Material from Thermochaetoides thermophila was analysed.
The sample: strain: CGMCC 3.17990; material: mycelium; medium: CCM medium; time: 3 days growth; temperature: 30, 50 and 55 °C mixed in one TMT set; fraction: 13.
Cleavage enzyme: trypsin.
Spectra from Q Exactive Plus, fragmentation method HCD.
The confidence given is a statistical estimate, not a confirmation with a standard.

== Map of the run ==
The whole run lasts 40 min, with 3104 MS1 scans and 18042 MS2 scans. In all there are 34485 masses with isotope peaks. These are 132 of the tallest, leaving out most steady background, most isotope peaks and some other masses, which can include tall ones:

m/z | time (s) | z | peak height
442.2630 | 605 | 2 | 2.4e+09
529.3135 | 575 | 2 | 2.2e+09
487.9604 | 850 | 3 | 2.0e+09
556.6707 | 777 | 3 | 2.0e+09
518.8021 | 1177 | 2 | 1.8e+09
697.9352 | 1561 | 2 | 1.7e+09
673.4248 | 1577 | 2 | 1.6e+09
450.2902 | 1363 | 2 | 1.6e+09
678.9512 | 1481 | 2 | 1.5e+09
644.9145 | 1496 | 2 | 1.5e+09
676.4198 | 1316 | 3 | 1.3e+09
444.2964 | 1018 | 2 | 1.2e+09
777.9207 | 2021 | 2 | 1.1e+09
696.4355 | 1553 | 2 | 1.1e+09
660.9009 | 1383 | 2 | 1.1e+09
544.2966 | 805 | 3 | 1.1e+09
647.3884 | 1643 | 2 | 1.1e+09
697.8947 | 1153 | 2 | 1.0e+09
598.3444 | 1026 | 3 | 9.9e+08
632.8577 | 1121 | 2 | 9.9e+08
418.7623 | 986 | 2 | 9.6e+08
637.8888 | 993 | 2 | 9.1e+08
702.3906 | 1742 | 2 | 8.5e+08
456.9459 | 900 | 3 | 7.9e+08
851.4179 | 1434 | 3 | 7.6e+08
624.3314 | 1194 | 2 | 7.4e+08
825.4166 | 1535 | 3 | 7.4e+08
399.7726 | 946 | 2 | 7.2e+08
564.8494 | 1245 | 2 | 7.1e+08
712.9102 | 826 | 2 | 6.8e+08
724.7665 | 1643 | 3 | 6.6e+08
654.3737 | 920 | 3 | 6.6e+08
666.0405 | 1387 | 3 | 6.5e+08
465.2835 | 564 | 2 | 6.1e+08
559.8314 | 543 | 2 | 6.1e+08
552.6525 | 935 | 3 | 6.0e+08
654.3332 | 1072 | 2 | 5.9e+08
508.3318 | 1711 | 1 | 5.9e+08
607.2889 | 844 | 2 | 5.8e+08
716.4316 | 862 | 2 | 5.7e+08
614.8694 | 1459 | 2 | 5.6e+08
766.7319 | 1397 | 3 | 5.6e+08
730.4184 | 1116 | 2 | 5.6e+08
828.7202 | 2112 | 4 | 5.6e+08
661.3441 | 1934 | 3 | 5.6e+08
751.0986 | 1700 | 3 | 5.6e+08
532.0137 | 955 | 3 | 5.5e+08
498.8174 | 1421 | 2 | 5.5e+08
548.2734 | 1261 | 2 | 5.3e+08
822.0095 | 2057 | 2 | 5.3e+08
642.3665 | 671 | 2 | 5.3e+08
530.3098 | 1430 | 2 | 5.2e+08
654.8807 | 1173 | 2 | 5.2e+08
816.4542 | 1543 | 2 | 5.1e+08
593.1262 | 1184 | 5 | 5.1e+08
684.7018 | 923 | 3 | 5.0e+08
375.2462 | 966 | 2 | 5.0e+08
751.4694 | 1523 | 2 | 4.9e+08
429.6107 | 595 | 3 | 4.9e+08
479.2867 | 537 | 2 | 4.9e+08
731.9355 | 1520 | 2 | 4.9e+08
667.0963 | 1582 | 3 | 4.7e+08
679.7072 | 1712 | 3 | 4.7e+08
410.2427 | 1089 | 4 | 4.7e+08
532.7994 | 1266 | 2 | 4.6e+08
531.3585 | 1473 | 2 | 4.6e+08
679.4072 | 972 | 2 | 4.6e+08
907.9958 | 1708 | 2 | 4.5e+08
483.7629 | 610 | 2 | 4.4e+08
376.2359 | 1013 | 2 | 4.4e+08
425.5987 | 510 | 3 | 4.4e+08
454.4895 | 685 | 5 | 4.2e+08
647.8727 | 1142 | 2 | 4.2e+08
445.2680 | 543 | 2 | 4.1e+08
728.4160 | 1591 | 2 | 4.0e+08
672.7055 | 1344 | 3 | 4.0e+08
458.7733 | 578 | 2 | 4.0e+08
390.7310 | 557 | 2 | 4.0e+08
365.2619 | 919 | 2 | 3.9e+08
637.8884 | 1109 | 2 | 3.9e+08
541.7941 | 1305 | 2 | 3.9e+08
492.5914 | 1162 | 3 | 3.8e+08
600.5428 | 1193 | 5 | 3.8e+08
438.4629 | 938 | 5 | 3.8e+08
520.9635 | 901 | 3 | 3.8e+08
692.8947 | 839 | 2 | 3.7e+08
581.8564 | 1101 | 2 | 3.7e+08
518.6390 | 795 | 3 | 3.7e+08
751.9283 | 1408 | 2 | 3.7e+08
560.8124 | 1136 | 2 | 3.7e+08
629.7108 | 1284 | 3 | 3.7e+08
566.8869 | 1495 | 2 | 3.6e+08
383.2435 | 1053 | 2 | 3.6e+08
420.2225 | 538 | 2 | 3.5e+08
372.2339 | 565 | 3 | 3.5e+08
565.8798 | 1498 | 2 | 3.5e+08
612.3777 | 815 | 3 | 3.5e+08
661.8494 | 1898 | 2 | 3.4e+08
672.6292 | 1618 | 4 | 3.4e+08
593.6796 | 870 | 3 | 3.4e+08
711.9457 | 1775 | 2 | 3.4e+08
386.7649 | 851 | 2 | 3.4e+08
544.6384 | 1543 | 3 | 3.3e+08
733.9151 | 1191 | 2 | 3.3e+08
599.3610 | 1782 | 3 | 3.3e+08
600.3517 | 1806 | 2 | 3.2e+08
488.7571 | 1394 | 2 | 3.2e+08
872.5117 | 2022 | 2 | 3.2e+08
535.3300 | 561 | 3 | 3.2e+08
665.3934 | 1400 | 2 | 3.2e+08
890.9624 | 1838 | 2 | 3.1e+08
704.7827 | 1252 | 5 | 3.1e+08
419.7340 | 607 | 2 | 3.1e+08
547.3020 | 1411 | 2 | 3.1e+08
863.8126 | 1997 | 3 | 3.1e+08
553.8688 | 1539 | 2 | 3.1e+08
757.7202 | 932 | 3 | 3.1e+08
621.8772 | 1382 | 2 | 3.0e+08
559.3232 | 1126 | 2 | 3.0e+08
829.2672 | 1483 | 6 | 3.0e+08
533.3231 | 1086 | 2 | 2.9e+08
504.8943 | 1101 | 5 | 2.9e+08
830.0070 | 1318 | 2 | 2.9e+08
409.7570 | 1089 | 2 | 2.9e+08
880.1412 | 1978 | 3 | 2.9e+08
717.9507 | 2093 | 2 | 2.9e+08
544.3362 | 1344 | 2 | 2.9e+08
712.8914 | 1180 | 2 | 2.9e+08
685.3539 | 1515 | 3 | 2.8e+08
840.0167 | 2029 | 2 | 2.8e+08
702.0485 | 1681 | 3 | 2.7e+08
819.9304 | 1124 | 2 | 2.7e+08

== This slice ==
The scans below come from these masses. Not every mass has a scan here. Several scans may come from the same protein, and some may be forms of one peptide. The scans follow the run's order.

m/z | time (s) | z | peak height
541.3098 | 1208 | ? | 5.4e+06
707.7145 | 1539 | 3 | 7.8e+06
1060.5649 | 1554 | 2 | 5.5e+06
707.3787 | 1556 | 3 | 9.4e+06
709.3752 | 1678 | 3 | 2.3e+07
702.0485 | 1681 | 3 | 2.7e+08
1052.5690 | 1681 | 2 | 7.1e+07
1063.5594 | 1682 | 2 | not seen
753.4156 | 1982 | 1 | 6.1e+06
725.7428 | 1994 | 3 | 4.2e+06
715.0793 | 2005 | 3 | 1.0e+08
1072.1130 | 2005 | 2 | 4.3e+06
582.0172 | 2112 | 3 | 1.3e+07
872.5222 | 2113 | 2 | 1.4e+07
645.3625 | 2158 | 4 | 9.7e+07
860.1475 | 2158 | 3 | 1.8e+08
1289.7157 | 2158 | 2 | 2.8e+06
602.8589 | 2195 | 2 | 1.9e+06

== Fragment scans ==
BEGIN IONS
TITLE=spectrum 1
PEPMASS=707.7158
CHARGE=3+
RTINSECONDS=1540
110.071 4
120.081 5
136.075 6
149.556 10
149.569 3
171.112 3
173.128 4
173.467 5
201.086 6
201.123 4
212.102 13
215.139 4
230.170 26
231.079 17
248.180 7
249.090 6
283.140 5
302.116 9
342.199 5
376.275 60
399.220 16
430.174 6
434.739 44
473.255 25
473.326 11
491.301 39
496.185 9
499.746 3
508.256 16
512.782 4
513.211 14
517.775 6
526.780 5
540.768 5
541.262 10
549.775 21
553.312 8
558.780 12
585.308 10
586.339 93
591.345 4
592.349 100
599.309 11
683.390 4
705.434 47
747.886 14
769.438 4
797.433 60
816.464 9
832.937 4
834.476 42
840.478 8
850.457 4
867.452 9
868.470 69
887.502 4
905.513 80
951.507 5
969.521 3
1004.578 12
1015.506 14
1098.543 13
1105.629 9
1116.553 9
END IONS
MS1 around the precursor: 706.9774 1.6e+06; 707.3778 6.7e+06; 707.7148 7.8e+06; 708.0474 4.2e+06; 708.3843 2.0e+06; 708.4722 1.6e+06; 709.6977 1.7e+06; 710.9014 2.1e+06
Rank 1: [+229.1629]-QDLPNAM[+15.9949]TVAEITDK[+229.1629] at M+1 (very strong)
Explained peaks: 376.275: y1+ | 491.301: y2+ | 592.349: y3+ | 705.434: y4+ | 834.476: y5+ | 905.513: y6+ | 1004.578: y7+ | 1105.629: y8+ | 553.312: y8++ | 473.255: b2+ | 586.339: b3+ | 683.390: b4+ | 797.433: b5+ | 868.470: b6+ | 1015.506: b7+ | 1116.553: b8+ | 816.464: y5-H2O+ | 887.502: y6-H2O+ | 850.457: b6-H2O+ | 951.507: b7-CH4SO+ | 1098.543: b8-H2O+ | 769.438: a5+ | 840.478: a6+ | 171.112: internal VA | 173.128: internal TV-CO | 201.086: internal AE | 201.123: internal TV | 212.102: internal PN | 215.139: internal IT | 231.079: internal M[+15.9949]T-H2O | 249.090: internal M[+15.9949]T | 283.140: internal PNA | 430.174: internal PNAM[+15.9949] | 230.170: intact tag

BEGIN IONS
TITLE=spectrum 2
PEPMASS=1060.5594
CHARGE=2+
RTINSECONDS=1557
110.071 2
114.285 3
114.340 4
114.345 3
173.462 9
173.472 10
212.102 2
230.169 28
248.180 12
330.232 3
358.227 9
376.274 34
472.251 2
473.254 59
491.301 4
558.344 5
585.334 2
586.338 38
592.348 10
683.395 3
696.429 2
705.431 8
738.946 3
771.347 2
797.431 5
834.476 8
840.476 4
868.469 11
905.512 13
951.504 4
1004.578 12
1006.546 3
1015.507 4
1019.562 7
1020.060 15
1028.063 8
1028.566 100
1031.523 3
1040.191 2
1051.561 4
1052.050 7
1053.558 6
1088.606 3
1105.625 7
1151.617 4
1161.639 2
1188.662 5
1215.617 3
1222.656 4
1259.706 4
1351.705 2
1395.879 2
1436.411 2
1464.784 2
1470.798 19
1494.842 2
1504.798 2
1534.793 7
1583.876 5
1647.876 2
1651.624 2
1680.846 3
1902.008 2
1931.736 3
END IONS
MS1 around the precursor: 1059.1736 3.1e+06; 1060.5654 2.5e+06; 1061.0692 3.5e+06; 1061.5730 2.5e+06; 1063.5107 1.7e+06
Rank 1: [+229.1629]-QDLPNAM[+15.9949]TVAEITDK[+229.1629] (strong)
Explained peaks: 376.274: y1+ | 491.301: y2+ | 592.348: y3+ | 705.431: y4+ | 834.476: y5+ | 905.512: y6+ | 1004.578: y7+ | 1105.625: y8+ | 1534.793: y12+ | 1647.876: y13+ | 358.227: b1+ | 473.254: b2+ | 586.338: b3+ | 683.395: b4+ | 797.431: b5+ | 868.469: b6+ | 1015.507: b7+ | 1215.617: b9+ | 1088.606: y8-NH3+ | 1188.662: y9-CH4SO+ | 1259.706: y10-CH4SO+ | 1470.798: y12-CH4SO+ | 1583.876: y13-CH4SO+ | 951.504: b7-CH4SO+ | 1151.617: b9-CH4SO+ | 1222.656: b10-CH4SO+ | 1351.705: b11-CH4SO+ | 1464.784: b12-CH4SO+ | 330.232: a1+ | 558.344: a3+ | 840.476: a6+ | 1028.566: parent-CH4SO++ | 1051.561: parent-H2O++ | 1052.050: parent-NH3++ | 212.102: internal PN | 230.169: intact tag

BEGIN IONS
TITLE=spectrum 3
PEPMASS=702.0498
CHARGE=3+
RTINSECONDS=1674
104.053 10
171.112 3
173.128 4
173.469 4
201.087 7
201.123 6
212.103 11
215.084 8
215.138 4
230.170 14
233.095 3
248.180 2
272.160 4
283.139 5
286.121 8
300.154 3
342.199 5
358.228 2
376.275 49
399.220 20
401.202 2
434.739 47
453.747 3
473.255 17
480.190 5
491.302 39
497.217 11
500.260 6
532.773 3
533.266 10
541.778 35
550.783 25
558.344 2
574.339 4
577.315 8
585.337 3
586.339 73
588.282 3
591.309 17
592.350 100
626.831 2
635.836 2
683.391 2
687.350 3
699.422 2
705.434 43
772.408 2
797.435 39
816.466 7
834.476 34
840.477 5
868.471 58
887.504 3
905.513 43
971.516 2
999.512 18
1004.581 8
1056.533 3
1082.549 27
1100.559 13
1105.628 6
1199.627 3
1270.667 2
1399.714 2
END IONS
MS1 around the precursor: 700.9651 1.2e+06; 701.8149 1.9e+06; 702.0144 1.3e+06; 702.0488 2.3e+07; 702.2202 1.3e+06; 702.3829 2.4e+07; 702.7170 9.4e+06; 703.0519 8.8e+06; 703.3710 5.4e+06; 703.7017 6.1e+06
Compared with scan 2, this peptide measures about 15.98 Da lighter. The peaks in common include that scan's y1+, y2+, y3+, y4+, y5+, y6+, y7+ and y8+. Moved by the same mass: that scan's b7+ to 999.512, b9+ to 1199.627.
Rank 1: [+229.1629]-QDLPNAMTVAEITDK[+229.1629] (very strong)
Explained peaks: 376.275: y1+ | 491.302: y2+ | 592.350: y3+ | 705.434: y4+ | 834.476: y5+ | 905.513: y6+ | 1004.581: y7+ | 1105.628: y8+ | 358.228: b1+ | 473.255: b2+ | 586.339: b3+ | 683.391: b4+ | 797.435: b5+ | 868.471: b6+ | 999.512: b7+ | 1100.559: b8+ | 1199.627: b9+ | 1270.667: b10+ | 1399.714: b11+ | 574.339: y3-H2O+ | 816.466: y5-H2O+ | 887.504: y6-H2O+ | 1082.549: b8-H2O+ | 558.344: a3+ | 840.477: a6+ | 971.516: a7+ | 171.112: internal VA | 173.128: internal TV-CO | 201.087: internal AE | 201.123: internal TV | 212.103: internal PN | 215.084: internal MT-H2O | 215.138: internal IT | 233.095: internal MT | 272.160: internal TVA | 283.139: internal PNA | 300.154: internal VAE | 401.202: internal TVAE | 104.053: immonium M | 230.170: intact tag

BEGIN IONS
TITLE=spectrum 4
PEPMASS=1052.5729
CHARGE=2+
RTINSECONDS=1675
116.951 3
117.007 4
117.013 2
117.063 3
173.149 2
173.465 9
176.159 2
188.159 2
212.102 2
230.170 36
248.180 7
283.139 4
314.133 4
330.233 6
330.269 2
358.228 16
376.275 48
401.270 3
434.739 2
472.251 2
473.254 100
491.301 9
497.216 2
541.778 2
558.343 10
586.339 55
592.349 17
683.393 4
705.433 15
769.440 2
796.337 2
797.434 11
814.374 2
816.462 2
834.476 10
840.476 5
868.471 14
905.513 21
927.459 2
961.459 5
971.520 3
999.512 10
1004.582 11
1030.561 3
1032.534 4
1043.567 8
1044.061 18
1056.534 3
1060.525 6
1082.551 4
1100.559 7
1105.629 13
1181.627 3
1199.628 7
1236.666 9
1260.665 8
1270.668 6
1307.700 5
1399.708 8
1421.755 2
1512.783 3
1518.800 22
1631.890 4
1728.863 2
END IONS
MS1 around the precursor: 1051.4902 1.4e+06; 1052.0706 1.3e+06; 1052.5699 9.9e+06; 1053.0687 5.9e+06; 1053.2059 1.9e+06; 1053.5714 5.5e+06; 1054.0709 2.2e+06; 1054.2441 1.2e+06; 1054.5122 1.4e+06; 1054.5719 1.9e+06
Same neutral mass as scan 3, in a different charge state and at about the same time. The peaks in common include that scan's y1+, y2+, y3+, y4+, y5+, y6+, y7+ and y8+.
Rank 1: [+229.1629]-QDLPNAMTVAEITDK[+229.1629] (very strong)
Explained peaks: 376.275: y1+ | 491.301: y2+ | 592.349: y3+ | 705.433: y4+ | 834.476: y5+ | 905.513: y6+ | 1004.582: y7+ | 1105.629: y8+ | 1236.666: y9+ | 1307.700: y10+ | 1421.755: y11+ | 1518.800: y12+ | 1631.890: y13+ | 358.228: b1+ | 473.254: b2+ | 586.339: b3+ | 683.393: b4+ | 797.434: b5+ | 868.471: b6+ | 999.512: b7+ | 1100.559: b8+ | 1199.628: b9+ | 1270.668: b10+ | 1399.708: b11+ | 1512.783: b12+ | 1728.863: b14+ | 1082.551: b8-H2O+ | 1181.627: b9-H2O+ | 330.233: a1+ | 558.343: a3+ | 769.440: a5+ | 840.476: a6+ | 971.520: a7+ | 1043.567: parent-H2O++ | 1044.061: parent-NH3++ | 212.102: internal PN | 283.139: internal PNA | 230.170: intact tag

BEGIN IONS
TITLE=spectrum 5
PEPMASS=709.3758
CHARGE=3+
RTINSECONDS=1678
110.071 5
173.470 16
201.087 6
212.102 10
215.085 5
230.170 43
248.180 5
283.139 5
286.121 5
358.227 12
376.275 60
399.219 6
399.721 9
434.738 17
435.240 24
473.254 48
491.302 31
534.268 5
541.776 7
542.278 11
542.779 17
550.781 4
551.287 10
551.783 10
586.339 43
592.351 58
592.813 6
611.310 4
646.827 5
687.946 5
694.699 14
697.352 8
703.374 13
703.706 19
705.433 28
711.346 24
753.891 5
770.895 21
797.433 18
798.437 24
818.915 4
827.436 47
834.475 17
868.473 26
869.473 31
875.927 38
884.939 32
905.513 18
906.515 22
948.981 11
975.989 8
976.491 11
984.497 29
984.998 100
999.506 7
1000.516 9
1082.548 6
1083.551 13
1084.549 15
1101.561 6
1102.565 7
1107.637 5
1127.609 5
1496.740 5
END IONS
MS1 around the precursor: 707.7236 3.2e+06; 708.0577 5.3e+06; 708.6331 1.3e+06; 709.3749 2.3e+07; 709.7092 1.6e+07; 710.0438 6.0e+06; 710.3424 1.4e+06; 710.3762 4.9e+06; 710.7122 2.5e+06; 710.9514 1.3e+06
Rank 1: no reliable match

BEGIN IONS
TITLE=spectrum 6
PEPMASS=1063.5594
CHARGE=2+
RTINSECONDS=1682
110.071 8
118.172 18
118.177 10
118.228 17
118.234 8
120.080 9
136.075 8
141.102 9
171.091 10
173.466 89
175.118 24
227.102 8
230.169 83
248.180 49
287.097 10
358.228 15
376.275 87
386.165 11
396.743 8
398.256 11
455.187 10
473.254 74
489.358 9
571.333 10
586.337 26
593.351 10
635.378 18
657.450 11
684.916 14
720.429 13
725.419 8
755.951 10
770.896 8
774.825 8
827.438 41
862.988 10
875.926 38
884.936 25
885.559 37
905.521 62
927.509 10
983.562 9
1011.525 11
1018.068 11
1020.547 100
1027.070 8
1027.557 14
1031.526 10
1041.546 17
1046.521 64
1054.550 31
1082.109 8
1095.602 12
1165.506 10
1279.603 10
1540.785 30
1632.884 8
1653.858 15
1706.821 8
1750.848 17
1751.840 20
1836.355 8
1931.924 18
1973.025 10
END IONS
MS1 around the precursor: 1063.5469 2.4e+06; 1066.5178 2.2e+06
Rank 1: [+229.1629]-QDLPNAMTVAEITDK[+229.1629] + a sodium ion in place of a proton (+21.982 Da) (site open) (very weak)
Explained peaks: 376.275: y1+ | 1540.785: y12+ | 770.896: y12++ | 1653.858: y13+ | 827.438: y13++ | 358.228: b1+ | 473.254: b2+ | 586.337: b3+ | 1750.848: b14+ | 1054.550: parent-H2O++ | 230.169: intact tag | 1751.840: b14+ M+1

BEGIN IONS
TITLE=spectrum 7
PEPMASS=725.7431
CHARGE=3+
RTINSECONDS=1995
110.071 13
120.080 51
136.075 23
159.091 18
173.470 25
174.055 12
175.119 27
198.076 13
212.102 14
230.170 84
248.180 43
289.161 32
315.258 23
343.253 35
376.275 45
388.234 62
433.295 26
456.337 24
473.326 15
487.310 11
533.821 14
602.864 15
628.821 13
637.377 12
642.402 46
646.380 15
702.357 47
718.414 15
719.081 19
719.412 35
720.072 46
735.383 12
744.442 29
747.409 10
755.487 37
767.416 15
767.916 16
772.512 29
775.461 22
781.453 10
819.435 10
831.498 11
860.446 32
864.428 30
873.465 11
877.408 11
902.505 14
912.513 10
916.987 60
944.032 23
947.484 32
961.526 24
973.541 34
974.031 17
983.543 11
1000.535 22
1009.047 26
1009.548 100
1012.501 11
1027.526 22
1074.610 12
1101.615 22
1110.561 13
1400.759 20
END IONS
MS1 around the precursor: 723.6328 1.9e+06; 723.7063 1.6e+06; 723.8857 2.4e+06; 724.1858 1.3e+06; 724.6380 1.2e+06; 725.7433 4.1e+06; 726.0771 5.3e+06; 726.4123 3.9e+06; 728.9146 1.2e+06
Rank 1: [+229.1629]-ILGEIW[+31.9898]QIADK[+229.1629]ENR (strong)
Explained peaks: 175.119: y1+ | 289.161: y2+ | 775.461: y4+ | 388.234: y4++ | 961.526: y6+ | 1074.610: y7+ | 767.416: y10++ | 860.446: y12++ | 916.987: y13++ | 343.253: b1+ | 456.337: b2+ | 642.402: b4+ | 755.487: b5+ | 1101.615: b7+ | 1400.759: b10+ | 944.032: b12++ | 873.465: y5-NH3+ | 702.357: y9-NH3++ | 315.258: a1+ | 720.072: parent-NH3+++ | 487.310: internal K[+229.1629]E | 159.091: immonium W | 230.170: intact tag | 767.916: y10++ M+1

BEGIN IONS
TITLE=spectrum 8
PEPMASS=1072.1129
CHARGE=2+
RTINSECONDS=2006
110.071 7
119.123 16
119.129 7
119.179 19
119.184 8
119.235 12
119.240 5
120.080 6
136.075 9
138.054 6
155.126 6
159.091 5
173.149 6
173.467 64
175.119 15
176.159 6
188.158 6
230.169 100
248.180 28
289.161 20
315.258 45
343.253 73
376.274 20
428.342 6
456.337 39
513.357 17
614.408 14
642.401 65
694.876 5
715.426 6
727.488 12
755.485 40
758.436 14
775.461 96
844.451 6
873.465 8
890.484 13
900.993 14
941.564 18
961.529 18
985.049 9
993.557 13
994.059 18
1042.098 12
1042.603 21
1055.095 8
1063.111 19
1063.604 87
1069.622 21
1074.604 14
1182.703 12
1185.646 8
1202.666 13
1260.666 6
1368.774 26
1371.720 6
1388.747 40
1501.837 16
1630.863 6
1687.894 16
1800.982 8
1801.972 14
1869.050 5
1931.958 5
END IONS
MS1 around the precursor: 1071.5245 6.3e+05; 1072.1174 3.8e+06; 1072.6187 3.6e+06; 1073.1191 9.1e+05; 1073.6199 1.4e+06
Against scan 7, the neutral mass is about 32.00 Da lighter. Shared peaks include that scan's b2+, b4+, b5+, y1+, y2+, y4+, y6+ and y7+. Shifted by that mass, divided by the ion's charge: that scan's b7+ to 1069.622, b10+ to 1368.774, y12++ to 844.451, y13++ to 900.993.
Rank 1: [+229.1629]-ILGEIWQIADK[+229.1629]ENR (very strong)
Explained peaks: 175.119: y1+ | 289.161: y2+ | 775.461: y4+ | 890.484: y5+ | 961.529: y6+ | 1074.604: y7+ | 1202.666: y8+ | 1388.747: y9+ | 694.876: y9++ | 1501.837: y10+ | 1630.863: y11+ | 1687.894: y12+ | 844.451: y12++ | 1800.982: y13+ | 900.993: y13++ | 343.253: b1+ | 456.337: b2+ | 513.357: b3+ | 642.401: b4+ | 755.485: b5+ | 941.564: b6+ | 1069.622: b7+ | 1182.703: b8+ | 1368.774: b10+ | 758.436: y4-NH3+ | 873.465: y5-NH3+ | 1185.646: y8-NH3+ | 1371.720: y9-NH3+ | 315.258: a1+ | 428.342: a2+ | 614.408: a4+ | 727.488: a5+ | 1063.111: parent-H2O++ | 1063.604: parent-NH3++ | 159.091: immonium W | 230.169: intact tag | 1801.972: y13+ M+1

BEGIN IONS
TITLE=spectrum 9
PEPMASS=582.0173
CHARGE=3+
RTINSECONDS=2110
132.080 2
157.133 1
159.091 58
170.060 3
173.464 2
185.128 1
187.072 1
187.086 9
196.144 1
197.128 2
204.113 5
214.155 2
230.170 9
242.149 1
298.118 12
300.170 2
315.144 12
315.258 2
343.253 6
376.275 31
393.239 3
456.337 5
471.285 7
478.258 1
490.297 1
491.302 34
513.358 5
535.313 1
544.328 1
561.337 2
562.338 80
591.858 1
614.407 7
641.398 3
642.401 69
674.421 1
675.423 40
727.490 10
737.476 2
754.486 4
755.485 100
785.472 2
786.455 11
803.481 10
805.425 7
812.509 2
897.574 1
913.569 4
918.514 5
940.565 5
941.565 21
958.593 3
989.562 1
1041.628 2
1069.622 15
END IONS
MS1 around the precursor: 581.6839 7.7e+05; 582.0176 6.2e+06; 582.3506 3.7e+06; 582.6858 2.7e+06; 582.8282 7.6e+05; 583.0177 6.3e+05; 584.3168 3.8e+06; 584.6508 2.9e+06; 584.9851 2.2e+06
Against scan 8, this peptide measures about 399.18 Da lighter. Recurring here: that scan's b1+, b2+, b3+, b4+, b5+, b6+ and b7+. Moved by the same mass: that scan's y4+ to 376.275 (y1+ here), y5+ to 491.302 (y2+ here), y6+ to 562.338 (y3+ here), y7+ to 675.423 (y4+ here), y8+ to 803.481 (y5+ here).
Rank 1: [+229.1629]-ILGEIWQIADK[+229.1629] (very strong)
Explained peaks: 376.275: y1+ | 491.302: y2+ | 562.338: y3+ | 675.423: y4+ | 803.481: y5+ | 989.562: y6+ | 343.253: b1+ | 456.337: b2+ | 513.358: b3+ | 642.401: b4+ | 755.485: b5+ | 941.565: b6+ | 1069.622: b7+ | 544.328: y3-H2O+ | 785.472: y5-H2O+ | 786.455: y5-NH3+ | 393.239: y5-H2O++ | 737.476: b5-H2O+ | 315.258: a1+ | 614.407: a4+ | 727.490: a5+ | 913.569: a6+ | 1041.628: a7+ | 157.133: internal IA-CO | 185.128: internal IA | 187.072: internal GE | 214.155: internal QI-CO | 242.149: internal QI | 300.170: internal IW | 315.144: internal WQ | 159.091: immonium W | 230.170: intact tag

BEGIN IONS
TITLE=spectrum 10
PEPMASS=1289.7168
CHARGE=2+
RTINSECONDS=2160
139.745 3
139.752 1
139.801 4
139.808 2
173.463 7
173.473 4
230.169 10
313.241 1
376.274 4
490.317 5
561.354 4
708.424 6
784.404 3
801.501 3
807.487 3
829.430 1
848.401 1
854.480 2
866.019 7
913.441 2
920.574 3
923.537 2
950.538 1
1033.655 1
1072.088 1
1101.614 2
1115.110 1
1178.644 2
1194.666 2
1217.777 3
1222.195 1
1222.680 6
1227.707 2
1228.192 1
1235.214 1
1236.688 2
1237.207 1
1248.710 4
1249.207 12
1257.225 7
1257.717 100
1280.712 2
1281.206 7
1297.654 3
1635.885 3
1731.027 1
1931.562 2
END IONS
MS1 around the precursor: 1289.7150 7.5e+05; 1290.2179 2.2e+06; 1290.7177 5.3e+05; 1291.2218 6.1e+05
Rank 1: [+229.1629]-M[+15.9949]LNEDELRDALLLVFANK[+229.1629] (very strong)
Explained peaks: 376.274: y1+ | 490.317: y2+ | 561.354: y3+ | 708.424: y4+ | 807.487: y5+ | 920.574: y6+ | 1033.655: y7+ | 1217.777: y9+ | 801.501: y12++ | 1731.027: y13+ | 866.019: y13++ | 923.537: y14++ | 1101.614: y17++ | 848.401: b5+ | 784.404: b5-CH4SO+ | 913.441: b6-CH4SO+ | 1297.654: b9-CH4SO+ | 1257.717: parent-CH4SO++ | 1280.712: parent-H2O++ | 1281.206: parent-NH3++ | 230.169: intact tag

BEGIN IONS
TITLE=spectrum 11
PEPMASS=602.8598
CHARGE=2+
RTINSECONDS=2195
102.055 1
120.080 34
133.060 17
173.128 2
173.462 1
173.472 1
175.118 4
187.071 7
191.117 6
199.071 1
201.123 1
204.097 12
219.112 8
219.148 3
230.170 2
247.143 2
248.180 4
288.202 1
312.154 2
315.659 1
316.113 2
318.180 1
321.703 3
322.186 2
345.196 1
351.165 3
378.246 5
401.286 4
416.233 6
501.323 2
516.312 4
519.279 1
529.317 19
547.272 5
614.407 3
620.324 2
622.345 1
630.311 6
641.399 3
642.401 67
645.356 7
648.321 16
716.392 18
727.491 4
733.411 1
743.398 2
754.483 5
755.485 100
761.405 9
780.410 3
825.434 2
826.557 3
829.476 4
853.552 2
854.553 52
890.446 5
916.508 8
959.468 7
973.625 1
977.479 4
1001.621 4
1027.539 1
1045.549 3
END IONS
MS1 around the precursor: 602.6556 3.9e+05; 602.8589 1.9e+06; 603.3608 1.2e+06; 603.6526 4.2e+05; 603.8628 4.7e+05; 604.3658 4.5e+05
Rank 1: [+229.1629]-DALLLVFAN (very strong)
Explained peaks: 133.060: y1+ | 204.097: y2+ | 351.165: y3+ | 345.196: b1+ | 416.233: b2+ | 529.317: b3+ | 642.401: b4+ | 755.485: b5+ | 854.553: b6+ | 1001.621: b7+ | 187.071: y2-NH3+ | 501.323: a3+ | 614.407: a4+ | 727.491: a5+ | 826.557: a6+ | 973.625: a7+ | 191.117: internal FA-CO | 219.112: internal FA | 219.148: internal VF-CO | 247.143: internal VF | 318.180: internal VFA | 120.080: immonium F | 230.170: intact tag

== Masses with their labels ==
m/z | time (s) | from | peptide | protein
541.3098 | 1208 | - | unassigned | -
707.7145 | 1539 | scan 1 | [+229.1629]-QDLPNAM[+15.9949]TVAEITDK[+229.1629] at M+1 | ADP-ribosylation factor (G0SCQ5)
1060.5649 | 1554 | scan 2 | [+229.1629]-QDLPNAM[+15.9949]TVAEITDK[+229.1629] | ADP-ribosylation factor (G0SCQ5)
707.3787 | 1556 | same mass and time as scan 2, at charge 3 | [+229.1629]-QDLPNAM[+15.9949]TVAEITDK[+229.1629] | ADP-ribosylation factor (G0SCQ5)
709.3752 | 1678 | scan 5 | unassigned | -
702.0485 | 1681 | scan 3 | [+229.1629]-QDLPNAMTVAEITDK[+229.1629] | ADP-ribosylation factor (G0SCQ5)
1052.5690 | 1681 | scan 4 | [+229.1629]-QDLPNAMTVAEITDK[+229.1629] | ADP-ribosylation factor (G0SCQ5)
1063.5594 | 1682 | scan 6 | [+229.1629]-QDLPNAMTVAEITDK[+229.1629], carrying a sodium ion in place of a proton (+21.982 Da) at an undetermined site (only a guess) | ADP-ribosylation factor (G0SCQ5), if the peptide is right
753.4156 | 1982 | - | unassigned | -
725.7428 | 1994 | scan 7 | [+229.1629]-ILGEIW[+31.9898]QIADK[+229.1629]ENR | Putative calcium ion binding protein (G0S1Y0)
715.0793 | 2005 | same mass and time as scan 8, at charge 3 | [+229.1629]-ILGEIWQIADK[+229.1629]ENR | Putative calcium ion binding protein (G0S1Y0)
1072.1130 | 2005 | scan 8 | [+229.1629]-ILGEIWQIADK[+229.1629]ENR | Putative calcium ion binding protein (G0S1Y0)
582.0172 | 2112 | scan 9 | [+229.1629]-ILGEIWQIADK[+229.1629] | Putative calcium ion binding protein (G0S1Y0)
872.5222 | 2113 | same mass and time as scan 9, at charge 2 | [+229.1629]-ILGEIWQIADK[+229.1629] | Putative calcium ion binding protein (G0S1Y0)
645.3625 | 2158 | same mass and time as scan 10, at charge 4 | [+229.1629]-M[+15.9949]LNEDELRDALLLVFANK[+229.1629] | ADP-ribosylation factor (G0SCQ5)
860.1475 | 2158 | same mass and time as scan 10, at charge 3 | [+229.1629]-M[+15.9949]LNEDELRDALLLVFANK[+229.1629] | ADP-ribosylation factor (G0SCQ5)
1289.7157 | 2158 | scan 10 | [+229.1629]-M[+15.9949]LNEDELRDALLLVFANK[+229.1629] | ADP-ribosylation factor (G0SCQ5)
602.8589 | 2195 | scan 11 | [+229.1629]-DALLLVFAN | ADP-ribosylation factor (G0SCQ5)

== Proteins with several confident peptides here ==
- Scans 1, 2, 3, 4, 10 and 11: 3 peptides of ADP-ribosylation factor (CTHT_0058060, G0SCQ5, Chaetomium thermophilum). These scans cover residues 113-145 of its 185 residues. Scan 6 may belong here too.
- Scans 7, 8 and 9: 2 peptides of Putative calcium ion binding protein (CTHT_0015240, G0S1Y0, Chaetomium thermophilum). These scans cover residues 56-69 of its 1274 residues.